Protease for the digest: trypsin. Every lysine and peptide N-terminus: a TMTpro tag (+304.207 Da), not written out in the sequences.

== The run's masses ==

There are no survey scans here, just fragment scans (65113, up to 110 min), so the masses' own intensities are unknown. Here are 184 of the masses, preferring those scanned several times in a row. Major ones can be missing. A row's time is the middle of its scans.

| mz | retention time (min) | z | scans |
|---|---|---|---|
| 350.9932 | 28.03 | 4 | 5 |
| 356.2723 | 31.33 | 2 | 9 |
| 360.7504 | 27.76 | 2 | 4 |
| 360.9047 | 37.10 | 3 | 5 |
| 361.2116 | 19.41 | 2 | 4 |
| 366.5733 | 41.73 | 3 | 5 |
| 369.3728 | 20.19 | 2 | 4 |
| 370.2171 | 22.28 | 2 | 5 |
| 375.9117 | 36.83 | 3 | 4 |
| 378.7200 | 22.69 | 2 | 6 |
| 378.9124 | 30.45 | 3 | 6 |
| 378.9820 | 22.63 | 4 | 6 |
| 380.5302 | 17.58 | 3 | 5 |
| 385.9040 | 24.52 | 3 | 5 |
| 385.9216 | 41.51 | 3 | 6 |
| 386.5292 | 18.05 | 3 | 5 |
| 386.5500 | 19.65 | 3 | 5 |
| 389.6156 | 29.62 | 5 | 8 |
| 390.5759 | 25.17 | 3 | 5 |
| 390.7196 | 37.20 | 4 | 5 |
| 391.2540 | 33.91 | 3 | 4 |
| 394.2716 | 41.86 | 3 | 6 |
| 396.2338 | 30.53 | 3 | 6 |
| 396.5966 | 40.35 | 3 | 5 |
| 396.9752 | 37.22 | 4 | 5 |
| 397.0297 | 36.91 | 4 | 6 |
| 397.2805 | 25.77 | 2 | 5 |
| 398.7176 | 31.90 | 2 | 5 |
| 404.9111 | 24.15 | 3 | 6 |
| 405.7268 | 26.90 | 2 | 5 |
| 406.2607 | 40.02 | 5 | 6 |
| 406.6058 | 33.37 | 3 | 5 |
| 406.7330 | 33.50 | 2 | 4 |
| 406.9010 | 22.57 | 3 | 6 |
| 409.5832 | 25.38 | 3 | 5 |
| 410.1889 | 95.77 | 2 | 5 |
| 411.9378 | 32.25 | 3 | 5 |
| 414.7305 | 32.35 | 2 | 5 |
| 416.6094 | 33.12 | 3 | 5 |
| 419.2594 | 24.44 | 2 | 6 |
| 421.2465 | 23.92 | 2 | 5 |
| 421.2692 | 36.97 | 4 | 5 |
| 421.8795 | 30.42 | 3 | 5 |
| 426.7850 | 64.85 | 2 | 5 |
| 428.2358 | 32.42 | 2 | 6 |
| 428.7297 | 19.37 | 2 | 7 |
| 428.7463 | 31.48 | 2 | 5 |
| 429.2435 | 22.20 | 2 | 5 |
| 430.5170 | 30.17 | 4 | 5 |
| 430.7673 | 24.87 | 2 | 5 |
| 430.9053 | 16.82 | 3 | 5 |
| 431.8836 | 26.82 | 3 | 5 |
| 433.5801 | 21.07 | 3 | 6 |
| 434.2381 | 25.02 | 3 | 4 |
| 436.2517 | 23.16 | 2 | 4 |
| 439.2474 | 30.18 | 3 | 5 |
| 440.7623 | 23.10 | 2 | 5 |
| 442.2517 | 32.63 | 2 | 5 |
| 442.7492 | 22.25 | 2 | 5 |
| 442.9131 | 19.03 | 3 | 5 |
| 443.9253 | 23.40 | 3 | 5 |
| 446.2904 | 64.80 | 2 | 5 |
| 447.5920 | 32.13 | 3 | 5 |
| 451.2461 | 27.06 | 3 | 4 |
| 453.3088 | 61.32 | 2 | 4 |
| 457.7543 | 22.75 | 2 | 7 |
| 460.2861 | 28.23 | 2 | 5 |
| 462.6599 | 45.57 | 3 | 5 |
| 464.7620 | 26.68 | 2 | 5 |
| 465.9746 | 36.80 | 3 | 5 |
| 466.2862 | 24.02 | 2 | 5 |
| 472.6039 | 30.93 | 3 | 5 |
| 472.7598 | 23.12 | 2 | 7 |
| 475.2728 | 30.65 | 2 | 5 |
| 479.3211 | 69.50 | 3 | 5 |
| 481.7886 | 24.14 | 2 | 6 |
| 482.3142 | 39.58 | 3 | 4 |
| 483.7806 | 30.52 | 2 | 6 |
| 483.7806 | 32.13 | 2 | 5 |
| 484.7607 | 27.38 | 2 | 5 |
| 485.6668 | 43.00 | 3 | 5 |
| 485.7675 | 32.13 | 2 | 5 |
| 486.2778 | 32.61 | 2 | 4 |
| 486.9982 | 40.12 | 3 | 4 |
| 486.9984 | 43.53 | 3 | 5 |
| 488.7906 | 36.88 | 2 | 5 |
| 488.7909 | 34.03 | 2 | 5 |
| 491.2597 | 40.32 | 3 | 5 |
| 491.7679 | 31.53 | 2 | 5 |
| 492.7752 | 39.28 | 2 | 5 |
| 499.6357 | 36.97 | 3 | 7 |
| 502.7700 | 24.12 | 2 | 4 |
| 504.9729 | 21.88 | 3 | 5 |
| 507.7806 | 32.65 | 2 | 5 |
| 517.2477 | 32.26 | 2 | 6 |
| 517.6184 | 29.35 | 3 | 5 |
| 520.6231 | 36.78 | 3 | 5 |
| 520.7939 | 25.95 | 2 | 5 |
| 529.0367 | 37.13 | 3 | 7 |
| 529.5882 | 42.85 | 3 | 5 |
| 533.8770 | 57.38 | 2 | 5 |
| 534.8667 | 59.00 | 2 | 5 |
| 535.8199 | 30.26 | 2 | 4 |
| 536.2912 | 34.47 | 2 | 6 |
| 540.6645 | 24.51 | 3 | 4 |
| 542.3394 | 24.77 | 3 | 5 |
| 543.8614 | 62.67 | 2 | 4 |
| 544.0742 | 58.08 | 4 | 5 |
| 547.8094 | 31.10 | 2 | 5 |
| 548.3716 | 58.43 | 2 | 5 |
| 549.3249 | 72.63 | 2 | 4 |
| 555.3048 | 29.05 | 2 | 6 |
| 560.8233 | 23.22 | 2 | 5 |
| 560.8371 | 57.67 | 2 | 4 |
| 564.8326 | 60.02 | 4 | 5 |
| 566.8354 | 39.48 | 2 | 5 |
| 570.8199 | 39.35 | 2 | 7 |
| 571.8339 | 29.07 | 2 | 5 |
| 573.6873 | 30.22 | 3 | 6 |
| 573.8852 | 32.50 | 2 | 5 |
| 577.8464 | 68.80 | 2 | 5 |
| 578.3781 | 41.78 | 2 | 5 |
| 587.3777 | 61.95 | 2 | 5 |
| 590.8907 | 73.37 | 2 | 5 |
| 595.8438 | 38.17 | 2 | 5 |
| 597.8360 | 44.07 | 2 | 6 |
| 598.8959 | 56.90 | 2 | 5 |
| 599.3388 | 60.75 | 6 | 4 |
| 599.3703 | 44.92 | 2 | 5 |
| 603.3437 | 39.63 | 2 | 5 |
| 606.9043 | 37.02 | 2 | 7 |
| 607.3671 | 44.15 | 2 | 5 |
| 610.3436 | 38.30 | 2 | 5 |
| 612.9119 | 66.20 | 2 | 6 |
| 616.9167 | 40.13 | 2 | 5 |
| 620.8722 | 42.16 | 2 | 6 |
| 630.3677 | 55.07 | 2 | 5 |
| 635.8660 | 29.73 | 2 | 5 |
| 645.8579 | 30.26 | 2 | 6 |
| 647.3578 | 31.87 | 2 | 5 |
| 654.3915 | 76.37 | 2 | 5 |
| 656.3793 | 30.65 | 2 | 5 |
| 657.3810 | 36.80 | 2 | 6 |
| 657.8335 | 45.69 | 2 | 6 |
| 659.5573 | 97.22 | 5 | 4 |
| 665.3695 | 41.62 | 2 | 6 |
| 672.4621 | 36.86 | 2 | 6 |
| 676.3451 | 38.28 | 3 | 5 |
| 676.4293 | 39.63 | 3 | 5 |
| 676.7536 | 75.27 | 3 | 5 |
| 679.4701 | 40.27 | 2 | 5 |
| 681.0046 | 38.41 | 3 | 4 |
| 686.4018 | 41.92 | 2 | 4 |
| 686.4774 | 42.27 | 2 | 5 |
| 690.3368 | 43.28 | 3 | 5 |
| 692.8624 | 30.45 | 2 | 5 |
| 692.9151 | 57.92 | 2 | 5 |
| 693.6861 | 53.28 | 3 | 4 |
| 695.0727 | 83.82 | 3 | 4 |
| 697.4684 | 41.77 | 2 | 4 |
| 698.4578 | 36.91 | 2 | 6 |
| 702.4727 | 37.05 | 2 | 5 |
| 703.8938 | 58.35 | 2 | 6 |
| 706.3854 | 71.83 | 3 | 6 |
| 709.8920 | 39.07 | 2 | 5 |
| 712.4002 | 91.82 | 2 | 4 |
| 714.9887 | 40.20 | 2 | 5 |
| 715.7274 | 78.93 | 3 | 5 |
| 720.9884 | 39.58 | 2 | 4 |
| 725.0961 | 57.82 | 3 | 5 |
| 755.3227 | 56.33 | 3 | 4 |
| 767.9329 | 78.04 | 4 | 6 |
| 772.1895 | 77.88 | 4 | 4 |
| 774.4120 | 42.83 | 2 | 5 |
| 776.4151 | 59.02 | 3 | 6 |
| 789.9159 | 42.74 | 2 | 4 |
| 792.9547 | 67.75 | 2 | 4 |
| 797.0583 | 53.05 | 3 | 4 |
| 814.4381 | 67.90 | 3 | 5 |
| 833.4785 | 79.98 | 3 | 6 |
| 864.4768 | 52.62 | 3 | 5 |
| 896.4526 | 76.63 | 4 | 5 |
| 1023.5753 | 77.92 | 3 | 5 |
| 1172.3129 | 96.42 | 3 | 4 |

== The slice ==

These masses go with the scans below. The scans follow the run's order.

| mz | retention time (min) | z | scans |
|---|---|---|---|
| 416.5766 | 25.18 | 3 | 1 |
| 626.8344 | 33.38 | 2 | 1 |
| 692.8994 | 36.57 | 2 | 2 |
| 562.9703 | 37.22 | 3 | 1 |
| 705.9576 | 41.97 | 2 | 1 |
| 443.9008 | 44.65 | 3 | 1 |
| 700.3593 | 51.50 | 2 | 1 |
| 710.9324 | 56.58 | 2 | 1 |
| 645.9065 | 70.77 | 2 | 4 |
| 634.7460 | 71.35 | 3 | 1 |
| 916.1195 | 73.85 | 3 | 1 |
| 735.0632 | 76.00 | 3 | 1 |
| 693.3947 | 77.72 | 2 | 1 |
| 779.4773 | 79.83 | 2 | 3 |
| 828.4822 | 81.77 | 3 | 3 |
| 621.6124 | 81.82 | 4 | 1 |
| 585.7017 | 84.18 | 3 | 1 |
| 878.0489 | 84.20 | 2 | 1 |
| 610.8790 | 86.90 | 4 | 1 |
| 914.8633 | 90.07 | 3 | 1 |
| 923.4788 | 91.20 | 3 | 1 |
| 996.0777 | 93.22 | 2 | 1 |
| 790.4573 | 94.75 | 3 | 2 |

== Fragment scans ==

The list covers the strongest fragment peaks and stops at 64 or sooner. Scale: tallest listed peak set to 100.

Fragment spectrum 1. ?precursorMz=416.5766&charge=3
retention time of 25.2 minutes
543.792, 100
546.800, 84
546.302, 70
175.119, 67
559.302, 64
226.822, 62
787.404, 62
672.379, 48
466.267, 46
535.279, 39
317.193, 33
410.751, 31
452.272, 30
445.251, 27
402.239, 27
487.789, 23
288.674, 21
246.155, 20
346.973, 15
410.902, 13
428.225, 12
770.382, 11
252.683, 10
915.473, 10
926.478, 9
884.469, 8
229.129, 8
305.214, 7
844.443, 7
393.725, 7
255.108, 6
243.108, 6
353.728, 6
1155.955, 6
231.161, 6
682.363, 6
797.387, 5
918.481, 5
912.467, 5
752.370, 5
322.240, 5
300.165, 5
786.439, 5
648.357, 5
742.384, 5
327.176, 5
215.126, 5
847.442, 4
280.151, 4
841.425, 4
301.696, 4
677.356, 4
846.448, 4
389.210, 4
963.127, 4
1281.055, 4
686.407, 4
Putative peptide: RDLNQAAR [99%]
Annotated peaks:
175.119  y1
246.155  y2
317.193  y3
445.251  y4
280.151  y5^2
672.379  y6
787.404  y7
231.161  b1^2
288.674  b2^2
402.239  b4^2
466.267  b5^2
229.129  y2-NH3
300.165  y3-NH3
428.225  y4-NH3
770.382  y7-NH3
786.439  b4-NH3
393.725  b4-NH3^2
410.902  parent-NH3^3
243.108  internal-NQ
305.214  whole tag

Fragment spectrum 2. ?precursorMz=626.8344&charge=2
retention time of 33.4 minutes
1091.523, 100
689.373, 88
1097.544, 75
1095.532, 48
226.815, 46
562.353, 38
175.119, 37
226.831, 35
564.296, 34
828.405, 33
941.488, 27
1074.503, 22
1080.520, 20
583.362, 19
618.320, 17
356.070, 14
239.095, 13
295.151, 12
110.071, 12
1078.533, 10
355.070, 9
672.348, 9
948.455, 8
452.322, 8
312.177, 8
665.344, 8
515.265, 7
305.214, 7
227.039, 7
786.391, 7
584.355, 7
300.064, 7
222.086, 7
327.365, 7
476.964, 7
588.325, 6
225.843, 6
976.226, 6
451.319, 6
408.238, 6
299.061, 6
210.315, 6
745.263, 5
Putative peptide: SGDTYLHR [99%]
Annotated peaks:
175.119  y1
312.177  y2
588.325  y4
689.373  y5
564.296  b3
665.344  b4
828.405  b5
941.488  b6
295.151  y2-NH3
408.238  y3-NH3
672.348  y5-NH3
786.391  y6-H2O
618.320  parent-NH3^2
515.265  internal-TYLH
110.071  imm(H)
305.214  whole tag

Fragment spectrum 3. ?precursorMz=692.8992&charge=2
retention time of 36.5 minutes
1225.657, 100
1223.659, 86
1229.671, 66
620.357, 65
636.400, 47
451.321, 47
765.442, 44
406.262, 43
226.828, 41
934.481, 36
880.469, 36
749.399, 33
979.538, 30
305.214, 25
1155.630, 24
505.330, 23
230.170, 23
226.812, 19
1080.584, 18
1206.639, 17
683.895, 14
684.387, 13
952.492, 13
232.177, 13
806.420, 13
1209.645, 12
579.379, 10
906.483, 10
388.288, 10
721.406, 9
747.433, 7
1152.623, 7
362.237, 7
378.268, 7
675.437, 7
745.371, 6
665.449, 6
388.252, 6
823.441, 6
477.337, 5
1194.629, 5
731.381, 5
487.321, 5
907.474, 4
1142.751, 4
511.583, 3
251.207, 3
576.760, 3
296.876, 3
Putative peptide: TVDEGQK [99%]
Annotated peaks:
451.321  y1
579.379  y2
636.400  y3
765.442  y4
880.469  y5
979.538  y6
406.262  b1
505.330  b2
620.357  b3
749.399  b4
806.420  b5
934.481  b6
747.433  y4-H2O
487.321  b2-H2O
378.268  a1
477.337  a2
721.406  a4
906.483  a6
683.895  parent-H2O^2
684.387  parent-NH3^2
305.214  whole tag

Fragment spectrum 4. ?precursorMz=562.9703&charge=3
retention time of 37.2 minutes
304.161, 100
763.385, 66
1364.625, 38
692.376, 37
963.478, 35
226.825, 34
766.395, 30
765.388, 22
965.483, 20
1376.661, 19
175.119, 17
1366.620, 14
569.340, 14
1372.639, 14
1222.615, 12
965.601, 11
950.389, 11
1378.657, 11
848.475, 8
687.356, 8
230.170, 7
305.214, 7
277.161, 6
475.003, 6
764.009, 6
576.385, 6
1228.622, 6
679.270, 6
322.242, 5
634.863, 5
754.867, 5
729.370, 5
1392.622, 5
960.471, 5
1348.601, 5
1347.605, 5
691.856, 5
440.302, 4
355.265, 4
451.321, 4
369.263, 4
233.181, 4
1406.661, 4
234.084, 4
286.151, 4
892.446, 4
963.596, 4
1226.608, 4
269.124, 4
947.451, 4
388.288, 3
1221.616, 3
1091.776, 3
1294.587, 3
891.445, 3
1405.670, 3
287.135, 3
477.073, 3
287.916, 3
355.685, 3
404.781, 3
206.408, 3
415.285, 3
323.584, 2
Putative peptide: KAAEEMDER [99%]
Annotated peaks:
175.119  y1
304.161  y2
679.270  y5
950.389  y8
369.263  b1^2
404.781  b2^2
440.302  b3^2
569.340  b5^2
634.863  b6^2
692.376  b7^2
286.151  y2-H2O
287.135  y2-NH3
305.214  whole tag

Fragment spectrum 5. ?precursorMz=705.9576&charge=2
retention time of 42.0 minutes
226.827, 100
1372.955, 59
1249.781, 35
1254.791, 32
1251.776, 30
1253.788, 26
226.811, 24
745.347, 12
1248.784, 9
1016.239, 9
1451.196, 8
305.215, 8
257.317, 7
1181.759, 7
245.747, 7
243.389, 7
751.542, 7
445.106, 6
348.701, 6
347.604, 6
Putative peptide: unknown

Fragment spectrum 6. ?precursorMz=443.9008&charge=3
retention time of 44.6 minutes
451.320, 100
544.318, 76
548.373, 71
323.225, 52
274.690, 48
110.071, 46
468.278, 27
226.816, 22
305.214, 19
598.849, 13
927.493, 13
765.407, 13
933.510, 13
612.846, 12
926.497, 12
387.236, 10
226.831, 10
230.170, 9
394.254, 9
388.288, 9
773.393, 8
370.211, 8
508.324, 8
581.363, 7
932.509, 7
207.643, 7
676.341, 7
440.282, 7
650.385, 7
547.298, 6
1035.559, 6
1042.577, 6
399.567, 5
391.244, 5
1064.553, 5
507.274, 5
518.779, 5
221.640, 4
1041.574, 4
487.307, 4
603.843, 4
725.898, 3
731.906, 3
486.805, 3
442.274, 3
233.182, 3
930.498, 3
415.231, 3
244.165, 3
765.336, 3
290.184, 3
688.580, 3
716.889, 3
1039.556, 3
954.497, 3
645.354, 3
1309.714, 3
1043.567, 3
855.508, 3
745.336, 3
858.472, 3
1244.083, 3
Putative peptide: HDPESWVR [90%]
Annotated peaks:
547.298  y4
676.341  y5
773.393  y6
442.274  b1
221.640  b1^2
110.071  imm(H)
305.214  whole tag

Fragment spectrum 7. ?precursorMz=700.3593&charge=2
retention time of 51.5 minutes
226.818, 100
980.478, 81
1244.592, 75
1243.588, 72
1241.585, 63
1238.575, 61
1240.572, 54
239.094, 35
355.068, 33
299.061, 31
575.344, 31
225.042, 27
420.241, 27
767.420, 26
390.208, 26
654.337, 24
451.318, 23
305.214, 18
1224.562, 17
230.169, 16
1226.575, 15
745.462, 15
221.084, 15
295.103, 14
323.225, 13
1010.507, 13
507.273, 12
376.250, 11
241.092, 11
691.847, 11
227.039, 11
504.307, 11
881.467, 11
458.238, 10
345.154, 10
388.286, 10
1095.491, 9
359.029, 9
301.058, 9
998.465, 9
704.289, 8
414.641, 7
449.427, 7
Putative peptide: DSFLNETNR [99%]
Annotated peaks:
390.208  y3
980.478  y8
420.241  b1
507.273  b2
654.337  b3
767.420  b4
881.467  b5
1010.507  b6
691.847  parent-NH3^2
305.214  whole tag

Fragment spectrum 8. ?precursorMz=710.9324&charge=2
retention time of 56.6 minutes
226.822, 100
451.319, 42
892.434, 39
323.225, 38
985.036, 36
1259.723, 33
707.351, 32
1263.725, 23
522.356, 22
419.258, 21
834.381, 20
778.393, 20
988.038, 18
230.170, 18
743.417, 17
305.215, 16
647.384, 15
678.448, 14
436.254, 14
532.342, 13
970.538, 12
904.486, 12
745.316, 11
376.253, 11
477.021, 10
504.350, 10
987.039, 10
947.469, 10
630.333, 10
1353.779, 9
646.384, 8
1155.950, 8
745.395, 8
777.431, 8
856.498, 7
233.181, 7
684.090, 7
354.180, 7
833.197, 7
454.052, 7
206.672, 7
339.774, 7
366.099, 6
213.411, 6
Putative peptide: MGHLLNK [95%]
Annotated peaks:
451.319  y1
678.448  y3
436.254  b1
630.333  b3
743.417  b4
856.498  b5
970.538  b6
305.215  whole tag

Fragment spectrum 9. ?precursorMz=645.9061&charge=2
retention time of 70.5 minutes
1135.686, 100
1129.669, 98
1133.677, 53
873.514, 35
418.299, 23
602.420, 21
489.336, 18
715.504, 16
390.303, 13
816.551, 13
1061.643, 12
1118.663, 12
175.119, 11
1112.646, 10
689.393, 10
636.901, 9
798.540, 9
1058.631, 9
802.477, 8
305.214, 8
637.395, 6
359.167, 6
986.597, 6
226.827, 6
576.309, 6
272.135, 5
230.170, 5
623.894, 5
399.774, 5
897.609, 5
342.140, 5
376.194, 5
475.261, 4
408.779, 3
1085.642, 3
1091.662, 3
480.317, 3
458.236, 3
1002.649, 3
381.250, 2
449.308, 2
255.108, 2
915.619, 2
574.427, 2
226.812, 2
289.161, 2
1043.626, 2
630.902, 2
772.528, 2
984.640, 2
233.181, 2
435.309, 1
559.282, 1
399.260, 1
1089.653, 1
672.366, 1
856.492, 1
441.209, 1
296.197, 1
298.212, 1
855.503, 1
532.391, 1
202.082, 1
Putative peptide: IAILTVSNR [99%]
Annotated peaks:
175.119  y1
289.161  y2
376.194  y3
475.261  y4
576.309  y5
689.393  y6
802.477  y7
873.514  y8
418.299  b1
489.336  b2
602.420  b3
715.504  b4
816.551  b5
915.619  b6
1002.649  b7
272.135  y2-NH3
359.167  y3-NH3
458.236  y4-NH3
559.282  y5-NH3
672.366  y6-NH3
855.503  y8-H2O
856.492  y8-NH3
798.540  b5-H2O
897.609  b6-H2O
984.640  b7-H2O
390.303  a1
574.427  a3
636.901  parent-H2O^2
637.395  parent-NH3^2
298.212  internal-AIL
399.260  internal-AILT
305.214  whole tag

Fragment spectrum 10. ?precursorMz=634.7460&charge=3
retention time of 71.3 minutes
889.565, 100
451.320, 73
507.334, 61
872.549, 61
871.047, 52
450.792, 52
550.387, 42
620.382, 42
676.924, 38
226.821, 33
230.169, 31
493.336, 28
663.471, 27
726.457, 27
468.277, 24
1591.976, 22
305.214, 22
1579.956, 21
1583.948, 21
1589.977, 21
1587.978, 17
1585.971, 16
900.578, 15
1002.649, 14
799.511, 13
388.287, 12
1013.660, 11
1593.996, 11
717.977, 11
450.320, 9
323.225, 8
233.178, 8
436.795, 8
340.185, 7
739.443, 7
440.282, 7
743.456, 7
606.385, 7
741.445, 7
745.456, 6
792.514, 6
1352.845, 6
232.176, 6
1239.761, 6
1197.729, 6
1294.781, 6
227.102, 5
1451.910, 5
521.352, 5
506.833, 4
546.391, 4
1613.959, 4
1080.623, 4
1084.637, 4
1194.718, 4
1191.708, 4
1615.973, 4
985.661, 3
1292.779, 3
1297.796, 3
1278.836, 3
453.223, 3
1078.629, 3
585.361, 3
Putative peptide: YKLPEIVK [99%]
Annotated peaks:
451.320  y1
550.387  y2
663.471  y3
792.514  y4
889.565  y5
1002.649  y6
717.977  y7^2
468.277  b1
900.578  b2
450.792  b2^2
1013.660  b3
507.334  b3^2
1239.761  b5
620.382  b5^2
1352.845  b6
676.924  b6^2
1451.910  b7
726.457  b7^2
440.282  a1
985.661  a3
227.102  internal-PE
340.185  internal-LPE
546.391  internal-KL
305.214  whole tag

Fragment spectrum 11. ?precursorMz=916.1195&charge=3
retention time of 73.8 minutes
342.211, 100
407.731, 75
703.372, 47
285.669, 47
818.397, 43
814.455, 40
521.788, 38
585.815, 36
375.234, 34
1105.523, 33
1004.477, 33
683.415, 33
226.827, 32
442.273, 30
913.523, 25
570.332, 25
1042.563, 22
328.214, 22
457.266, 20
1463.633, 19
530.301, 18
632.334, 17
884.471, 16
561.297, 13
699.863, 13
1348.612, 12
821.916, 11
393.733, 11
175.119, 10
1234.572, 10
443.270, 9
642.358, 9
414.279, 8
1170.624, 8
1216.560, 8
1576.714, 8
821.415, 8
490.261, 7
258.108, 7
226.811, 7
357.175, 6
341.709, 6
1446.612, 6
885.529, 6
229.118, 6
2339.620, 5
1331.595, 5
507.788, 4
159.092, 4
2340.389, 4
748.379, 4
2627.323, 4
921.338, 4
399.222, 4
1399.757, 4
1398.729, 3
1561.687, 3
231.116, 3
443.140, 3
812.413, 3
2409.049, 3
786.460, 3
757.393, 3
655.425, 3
Putative peptide: HQLMVEQLDNETWDAAADTVR [99%]
Annotated peaks:
175.119  y1
375.234  y3
490.261  y4
561.297  y5
632.334  y6
703.372  y7
818.397  y8
1004.477  y9
1105.523  y10
1234.572  y11
1348.612  y12
1463.633  y13
1576.714  y14
442.273  b1
570.332  b2
285.669  b2^2
683.415  b3
342.211  b3^2
814.455  b4
407.731  b4^2
913.523  b5
457.266  b5^2
1042.563  b6
521.788  b6^2
1170.624  b7
585.815  b7^2
642.358  b8^2
1398.729  b9
821.415  b11^2
1216.560  y11-H2O
1331.595  y12-NH3
1446.612  y13-NH3
399.222  b4-NH3^2
748.379  b10-NH3^2
812.413  b11-H2O^2
414.279  a1
655.425  a3
786.460  a4
885.529  a5
229.118  internal-VE
231.116  internal-MV
258.108  internal-EQ
357.175  internal-VEQ
159.092  imm(W)
821.916  b11^2 iso1

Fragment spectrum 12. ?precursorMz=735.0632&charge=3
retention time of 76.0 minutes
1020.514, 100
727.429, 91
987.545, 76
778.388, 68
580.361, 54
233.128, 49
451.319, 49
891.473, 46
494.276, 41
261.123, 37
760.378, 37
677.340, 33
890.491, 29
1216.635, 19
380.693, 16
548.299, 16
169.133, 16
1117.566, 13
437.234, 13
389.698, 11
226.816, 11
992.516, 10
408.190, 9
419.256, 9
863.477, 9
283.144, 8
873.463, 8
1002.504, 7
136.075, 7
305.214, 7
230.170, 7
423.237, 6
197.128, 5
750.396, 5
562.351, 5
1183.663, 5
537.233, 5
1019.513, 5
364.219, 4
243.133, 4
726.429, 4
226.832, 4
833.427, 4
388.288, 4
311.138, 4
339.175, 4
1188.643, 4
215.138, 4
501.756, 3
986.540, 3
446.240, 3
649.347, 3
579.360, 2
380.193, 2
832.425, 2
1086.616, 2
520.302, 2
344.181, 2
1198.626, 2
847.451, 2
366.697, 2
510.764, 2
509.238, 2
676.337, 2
Putative peptide: NEETLEPVPYFQ(+0.98)K [99%]
Annotated peaks:
451.319  y1
580.361  y2
727.429  y3
364.219  y3^2
890.491  y4
987.545  y5
494.276  y5^2
1086.616  y6
1183.663  y7
419.256  b1
548.299  b2
677.340  b3
778.388  b4
891.473  b5
1020.514  b6
1117.566  b7
1216.635  b8
562.351  y2-H2O
437.234  y4-NH3^2
760.378  b4-H2O
873.463  b5-H2O
1002.504  b6-H2O
1198.626  b8-H2O
520.302  a2
649.347  a3
750.396  a4
863.477  a5
992.516  a6
1188.643  a8
169.133  internal-PV-CO
197.128  internal-PV
215.138  internal-TL
233.128  internal-PY-CO
243.133  internal-LE
261.123  internal-PY
283.144  internal-YF-CO
311.138  internal-YF
344.181  internal-ETL
408.190  internal-PYF
537.233  internal-PYFQ(+0.98)
136.075  imm(Y)
305.214  whole tag

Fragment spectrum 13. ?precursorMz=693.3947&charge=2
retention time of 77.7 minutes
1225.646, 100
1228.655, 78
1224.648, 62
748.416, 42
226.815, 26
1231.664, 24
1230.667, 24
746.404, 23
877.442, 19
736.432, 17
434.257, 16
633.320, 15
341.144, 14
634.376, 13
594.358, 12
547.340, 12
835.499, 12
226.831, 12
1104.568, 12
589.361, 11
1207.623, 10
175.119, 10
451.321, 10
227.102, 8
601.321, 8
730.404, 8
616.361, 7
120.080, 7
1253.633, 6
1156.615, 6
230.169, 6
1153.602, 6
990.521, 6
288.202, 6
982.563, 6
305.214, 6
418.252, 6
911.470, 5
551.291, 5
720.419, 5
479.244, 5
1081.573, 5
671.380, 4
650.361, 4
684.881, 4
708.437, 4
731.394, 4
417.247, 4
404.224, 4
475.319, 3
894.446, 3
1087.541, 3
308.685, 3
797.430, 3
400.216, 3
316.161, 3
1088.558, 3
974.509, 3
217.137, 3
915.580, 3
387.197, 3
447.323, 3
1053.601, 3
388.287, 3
Putative peptide: GINFVFATGR [90%]
Annotated peaks:
175.119  y1
404.224  y4
551.291  y5
650.361  y6
797.430  y7
911.470  y8
475.319  b2
589.361  b3
736.432  b4
835.499  b5
982.563  b6
1053.601  b7
316.161  y3-NH3
387.197  y4-NH3
894.446  y8-NH3
447.323  a2
708.437  a4
684.881  parent-NH3^2
120.080  imm(F)
305.214  whole tag
Looks chimeric with: EISNPENLMLSEELR, 3+, precursor 693.36. Ions: y2 288.202, y3 417.247, b2 547.340, y5 633.320, b3 634.376, y6 746.404, b4 748.416, y7 877.442, b6 974.509, y8 990.521, b7 1088.558, y9 1104.568

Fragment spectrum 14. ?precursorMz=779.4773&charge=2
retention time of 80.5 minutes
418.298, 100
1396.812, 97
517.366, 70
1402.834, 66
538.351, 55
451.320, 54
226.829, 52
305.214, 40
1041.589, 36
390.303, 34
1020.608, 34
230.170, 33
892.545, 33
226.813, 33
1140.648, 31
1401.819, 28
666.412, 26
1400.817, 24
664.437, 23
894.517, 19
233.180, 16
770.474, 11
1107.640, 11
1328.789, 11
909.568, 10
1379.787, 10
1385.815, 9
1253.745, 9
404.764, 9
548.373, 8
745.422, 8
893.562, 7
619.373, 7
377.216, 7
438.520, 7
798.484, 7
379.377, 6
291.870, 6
Putative peptide: LVFDLQSK [99%]
Annotated peaks:
451.320  y1
538.351  y2
666.412  y3
894.517  y5
1041.589  y6
1140.648  y7
418.298  b1
517.366  b2
664.437  b3
892.545  b5
1020.608  b6
1107.640  b7
390.303  a1
770.474  parent-H2O^2
305.214  whole tag

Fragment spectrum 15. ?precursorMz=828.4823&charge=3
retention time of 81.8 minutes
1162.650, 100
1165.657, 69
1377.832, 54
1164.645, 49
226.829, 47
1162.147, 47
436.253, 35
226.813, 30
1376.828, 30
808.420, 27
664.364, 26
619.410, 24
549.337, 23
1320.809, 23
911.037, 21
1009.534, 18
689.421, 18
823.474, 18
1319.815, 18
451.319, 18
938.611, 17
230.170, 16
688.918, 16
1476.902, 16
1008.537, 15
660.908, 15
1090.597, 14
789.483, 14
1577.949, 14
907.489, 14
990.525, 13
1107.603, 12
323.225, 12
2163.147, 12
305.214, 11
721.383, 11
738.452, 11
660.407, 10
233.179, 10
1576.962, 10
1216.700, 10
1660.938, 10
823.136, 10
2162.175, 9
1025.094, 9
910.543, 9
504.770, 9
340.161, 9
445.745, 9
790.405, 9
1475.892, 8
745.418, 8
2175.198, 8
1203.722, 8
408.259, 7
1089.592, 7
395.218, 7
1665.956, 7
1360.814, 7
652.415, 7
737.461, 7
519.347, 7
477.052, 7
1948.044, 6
Putative peptide: MIDGSVTVGPNAVLAFKR [99%]
Annotated peaks:
938.611  y5
519.347  y6^2
1319.815  y9
660.407  y9^2
1376.828  y10
688.918  y10^2
1475.892  y11
738.452  y11^2
1576.962  y12
910.543  y15^2
436.253  b1
549.337  b2
664.364  b3
721.383  b4
808.420  b5
907.489  b6
1008.537  b7
1107.603  b8
1164.645  b9
737.461  y3-NH3
790.405  b5-H2O
990.525  b7-H2O
1089.592  b8-H2O
408.259  a1
340.161  internal-GPNA
305.214  whole tag
660.908  y9^2 iso1
689.421  y10^2 iso1
1009.534  b7 iso1
1165.657  b9 iso1
1320.809  y9 iso1

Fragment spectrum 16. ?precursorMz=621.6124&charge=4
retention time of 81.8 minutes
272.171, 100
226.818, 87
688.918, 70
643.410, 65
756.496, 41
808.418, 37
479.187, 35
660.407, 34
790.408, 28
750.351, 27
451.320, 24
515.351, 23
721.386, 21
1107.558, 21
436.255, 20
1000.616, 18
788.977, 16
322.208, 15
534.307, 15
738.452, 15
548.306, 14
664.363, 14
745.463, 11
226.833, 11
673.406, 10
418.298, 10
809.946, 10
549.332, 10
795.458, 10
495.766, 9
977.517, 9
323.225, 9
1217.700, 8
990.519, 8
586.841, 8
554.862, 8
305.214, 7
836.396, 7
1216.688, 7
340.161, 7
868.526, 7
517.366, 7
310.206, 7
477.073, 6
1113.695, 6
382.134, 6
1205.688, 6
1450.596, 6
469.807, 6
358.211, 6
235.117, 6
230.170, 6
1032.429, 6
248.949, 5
Same neutral mass as scan 15, in a different charge state and at about the same time. The peaks in common include scan 15's b1, b3, b4, b5, y9^2, y10^2 and y11^2.
Putative peptide: MIDGSVTVGPNAVLAFKR [99%]
Annotated peaks:
469.807  y5^2
554.862  y7^2
660.407  y9^2
688.918  y10^2
738.452  y11^2
788.977  y12^2
436.255  b1
664.363  b3
721.386  b4
808.418  b5
790.408  b5-H2O
990.519  b7-H2O
340.161  internal-GPNA
305.214  whole tag

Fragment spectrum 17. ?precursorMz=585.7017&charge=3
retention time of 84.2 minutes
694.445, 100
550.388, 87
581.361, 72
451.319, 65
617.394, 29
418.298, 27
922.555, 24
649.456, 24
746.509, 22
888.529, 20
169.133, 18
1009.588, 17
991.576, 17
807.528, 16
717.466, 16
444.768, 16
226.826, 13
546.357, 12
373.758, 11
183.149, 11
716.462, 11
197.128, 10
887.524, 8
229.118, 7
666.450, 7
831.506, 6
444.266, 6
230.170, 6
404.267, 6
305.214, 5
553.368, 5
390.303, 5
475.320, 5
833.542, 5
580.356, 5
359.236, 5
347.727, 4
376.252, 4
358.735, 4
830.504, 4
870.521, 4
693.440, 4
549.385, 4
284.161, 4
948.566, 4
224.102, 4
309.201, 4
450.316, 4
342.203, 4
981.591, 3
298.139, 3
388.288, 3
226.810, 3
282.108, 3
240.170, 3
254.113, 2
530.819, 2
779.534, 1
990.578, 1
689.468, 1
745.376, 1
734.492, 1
Putative peptide: LYLIDSPVVK [99%]
Annotated peaks:
451.319  y1
550.388  y2
649.456  y3
746.509  y4
373.758  y4^2
833.542  y5
948.566  y6
418.298  b1
581.361  b2
694.445  b3
807.528  b4
922.555  b5
1009.588  b6
991.576  b6-H2O
390.303  a1
553.368  a2
666.450  a3
779.534  a4
981.591  a6
169.133  internal-PV-CO
197.128  internal-PV
229.118  internal-ID
284.161  internal-SPV
342.203  internal-LID
305.214  whole tag

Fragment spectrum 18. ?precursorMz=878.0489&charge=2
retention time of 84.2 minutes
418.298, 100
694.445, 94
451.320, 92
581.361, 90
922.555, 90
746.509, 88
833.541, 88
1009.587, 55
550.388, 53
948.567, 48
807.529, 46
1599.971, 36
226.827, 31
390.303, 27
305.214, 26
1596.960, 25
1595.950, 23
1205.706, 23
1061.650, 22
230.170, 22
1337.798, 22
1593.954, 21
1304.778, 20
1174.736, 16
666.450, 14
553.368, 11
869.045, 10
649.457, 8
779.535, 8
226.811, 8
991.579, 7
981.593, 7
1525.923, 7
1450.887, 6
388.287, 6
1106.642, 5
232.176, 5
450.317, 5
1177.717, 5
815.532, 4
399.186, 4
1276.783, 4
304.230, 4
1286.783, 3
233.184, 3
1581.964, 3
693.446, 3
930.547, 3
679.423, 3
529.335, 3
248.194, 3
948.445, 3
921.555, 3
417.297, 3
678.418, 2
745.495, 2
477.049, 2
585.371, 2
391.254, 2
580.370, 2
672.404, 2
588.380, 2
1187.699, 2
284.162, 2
Same neutral mass as scan 17, in a different charge state and at about the same time. The peaks in common include that scan's b5, b6, y1, y2, y3, y4, y5 and y6.
Putative peptide: LYLIDSPVVK [99%]
Annotated peaks:
451.320  y1
550.388  y2
649.457  y3
746.509  y4
833.541  y5
948.567  y6
1061.650  y7
1174.736  y8
1337.798  y9
418.298  b1
581.361  b2
694.445  b3
807.529  b4
922.555  b5
1009.587  b6
1106.642  b7
1205.706  b8
1304.778  b9
815.532  y5-H2O
991.579  b6-H2O
1187.699  b8-H2O
390.303  a1
553.368  a2
666.450  a3
779.535  a4
981.593  a6
1177.717  a8
1276.783  a9
869.045  parent-H2O^2
284.162  internal-SPV
399.186  internal-DSPV
305.214  whole tag

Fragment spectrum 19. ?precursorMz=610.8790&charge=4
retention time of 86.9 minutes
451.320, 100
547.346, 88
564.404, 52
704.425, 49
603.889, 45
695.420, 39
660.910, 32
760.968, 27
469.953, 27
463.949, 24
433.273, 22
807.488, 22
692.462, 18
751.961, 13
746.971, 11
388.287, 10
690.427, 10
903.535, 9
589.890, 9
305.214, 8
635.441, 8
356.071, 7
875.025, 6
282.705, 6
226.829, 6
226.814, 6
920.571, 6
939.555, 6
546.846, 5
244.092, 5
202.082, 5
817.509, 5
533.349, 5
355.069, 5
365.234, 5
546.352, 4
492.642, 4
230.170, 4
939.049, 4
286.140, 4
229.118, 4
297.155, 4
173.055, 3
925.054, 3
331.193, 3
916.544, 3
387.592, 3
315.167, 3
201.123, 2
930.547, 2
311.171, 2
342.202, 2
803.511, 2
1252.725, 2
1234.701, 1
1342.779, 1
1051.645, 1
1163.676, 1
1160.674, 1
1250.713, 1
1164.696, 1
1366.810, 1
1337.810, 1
Putative peptide: QLDKLNSLLDGALK [99%]
Annotated peaks:
451.320  y1
564.404  y2
282.705  y2^2
635.441  y3
692.462  y4
807.488  y5
920.571  y6
433.273  b1
546.352  b2
547.346  b4^2
603.889  b5^2
660.910  b6^2
704.425  b7^2
760.968  b8^2
817.509  b9^2
875.025  b10^2
903.535  b11^2
939.049  b12^2
939.555  y12-NH3^2
695.420  b7-H2O^2
751.961  b8-H2O^2
930.547  b12-NH3^2
173.055  internal-DG
201.123  internal-SL
202.082  internal-NS
229.118  internal-LD
244.092  internal-DGA
286.140  internal-LDG
297.155  internal-LNS-H2O
315.167  internal-LNS
342.202  internal-LLD
305.214  whole tag

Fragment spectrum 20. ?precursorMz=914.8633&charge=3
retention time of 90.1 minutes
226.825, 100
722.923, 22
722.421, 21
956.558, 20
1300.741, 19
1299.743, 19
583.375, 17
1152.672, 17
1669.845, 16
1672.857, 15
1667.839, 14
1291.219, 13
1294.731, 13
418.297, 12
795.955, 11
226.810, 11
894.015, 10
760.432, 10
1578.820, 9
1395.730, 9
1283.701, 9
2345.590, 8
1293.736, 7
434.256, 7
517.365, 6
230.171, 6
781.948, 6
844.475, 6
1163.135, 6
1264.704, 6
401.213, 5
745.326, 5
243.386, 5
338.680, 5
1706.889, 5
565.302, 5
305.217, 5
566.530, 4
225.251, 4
Putative peptide: LVTKDYDFPVPVFVLPER [99%]
Annotated peaks:
401.213  y3
760.432  y6
956.558  y8
1152.672  y10
1299.743  y11
1163.135  y17^2
418.297  b1
517.365  b2
583.375  b5^2
722.421  b7^2
795.955  b8^2
844.475  b9^2
894.015  b10^2
722.923  b7^2 iso1
1300.741  y11 iso1

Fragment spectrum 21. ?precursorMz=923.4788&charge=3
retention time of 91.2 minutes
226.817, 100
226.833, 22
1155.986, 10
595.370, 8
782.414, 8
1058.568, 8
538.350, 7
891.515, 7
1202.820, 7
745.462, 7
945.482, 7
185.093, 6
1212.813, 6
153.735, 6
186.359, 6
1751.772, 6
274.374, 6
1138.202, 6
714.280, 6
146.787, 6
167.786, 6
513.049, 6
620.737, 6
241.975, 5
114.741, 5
Putative peptide: WYQYLMPLEAYDPAQGSK [90%]
Annotated peaks:
538.350  y2
595.370  y3
891.515  y6
782.414  b3
945.482  b4
1058.568  b5

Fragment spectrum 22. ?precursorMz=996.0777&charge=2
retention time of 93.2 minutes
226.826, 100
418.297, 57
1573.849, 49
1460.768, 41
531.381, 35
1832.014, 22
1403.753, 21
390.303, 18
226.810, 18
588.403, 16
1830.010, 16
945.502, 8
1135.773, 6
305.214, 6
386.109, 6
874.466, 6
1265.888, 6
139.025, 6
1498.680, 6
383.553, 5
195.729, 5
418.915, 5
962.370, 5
Putative peptide: ILGPFTLAEVTEQLR [90%]
Annotated peaks:
874.466  y7
945.502  y8
1403.753  y12
1460.768  y13
1573.849  y14
418.297  b1
531.381  b2
588.403  b3
390.303  a1
305.214  whole tag

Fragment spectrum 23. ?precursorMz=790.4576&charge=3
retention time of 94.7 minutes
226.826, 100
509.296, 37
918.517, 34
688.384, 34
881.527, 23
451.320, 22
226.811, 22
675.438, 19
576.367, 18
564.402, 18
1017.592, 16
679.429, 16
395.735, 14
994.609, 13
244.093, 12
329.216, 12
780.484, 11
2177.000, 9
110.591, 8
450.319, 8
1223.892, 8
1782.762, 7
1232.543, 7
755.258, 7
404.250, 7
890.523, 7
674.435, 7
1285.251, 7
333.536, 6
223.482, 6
Putative peptide: GLTVDQVMNLITTDIK [99%]
Annotated peaks:
451.320  y1
564.402  y2
679.429  y3
780.484  y4
881.527  y5
994.609  y6
576.367  b3
675.438  b4
918.517  b6
1017.592  b7
890.523  a6

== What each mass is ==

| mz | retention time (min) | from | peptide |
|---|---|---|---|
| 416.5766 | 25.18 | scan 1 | RDLNQAAR |
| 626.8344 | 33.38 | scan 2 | SGDTYLHR |
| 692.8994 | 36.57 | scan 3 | TVDEGQK |
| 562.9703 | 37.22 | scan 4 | KAAEEMDER |
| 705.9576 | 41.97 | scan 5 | unlabelled |
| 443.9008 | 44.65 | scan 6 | HDPESWVR |
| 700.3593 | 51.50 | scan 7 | DSFLNETNR |
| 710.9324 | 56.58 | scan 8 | MGHLLNK |
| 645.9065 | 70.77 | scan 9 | IAILTVSNR |
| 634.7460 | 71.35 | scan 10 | YKLPEIVK |
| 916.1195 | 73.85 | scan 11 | HQLMVEQLDNETWDAAADTVR |
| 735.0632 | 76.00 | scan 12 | NEETLEPVPYFQ(+0.98)K |
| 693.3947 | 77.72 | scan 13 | GINFVFATGR |
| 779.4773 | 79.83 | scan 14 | LVFDLQSK |
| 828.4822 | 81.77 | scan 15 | MIDGSVTVGPNAVLAFKR |
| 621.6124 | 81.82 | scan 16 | MIDGSVTVGPNAVLAFKR |
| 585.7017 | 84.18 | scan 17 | LYLIDSPVVK |
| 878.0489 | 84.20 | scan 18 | LYLIDSPVVK |
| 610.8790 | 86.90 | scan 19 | QLDKLNSLLDGALK |
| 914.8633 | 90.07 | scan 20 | LVTKDYDFPVPVFVLPER |
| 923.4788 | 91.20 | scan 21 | WYQYLMPLEAYDPAQGSK |
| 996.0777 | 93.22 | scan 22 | ILGPFTLAEVTEQLR |
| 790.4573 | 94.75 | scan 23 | GLTVDQVMNLITTDIK |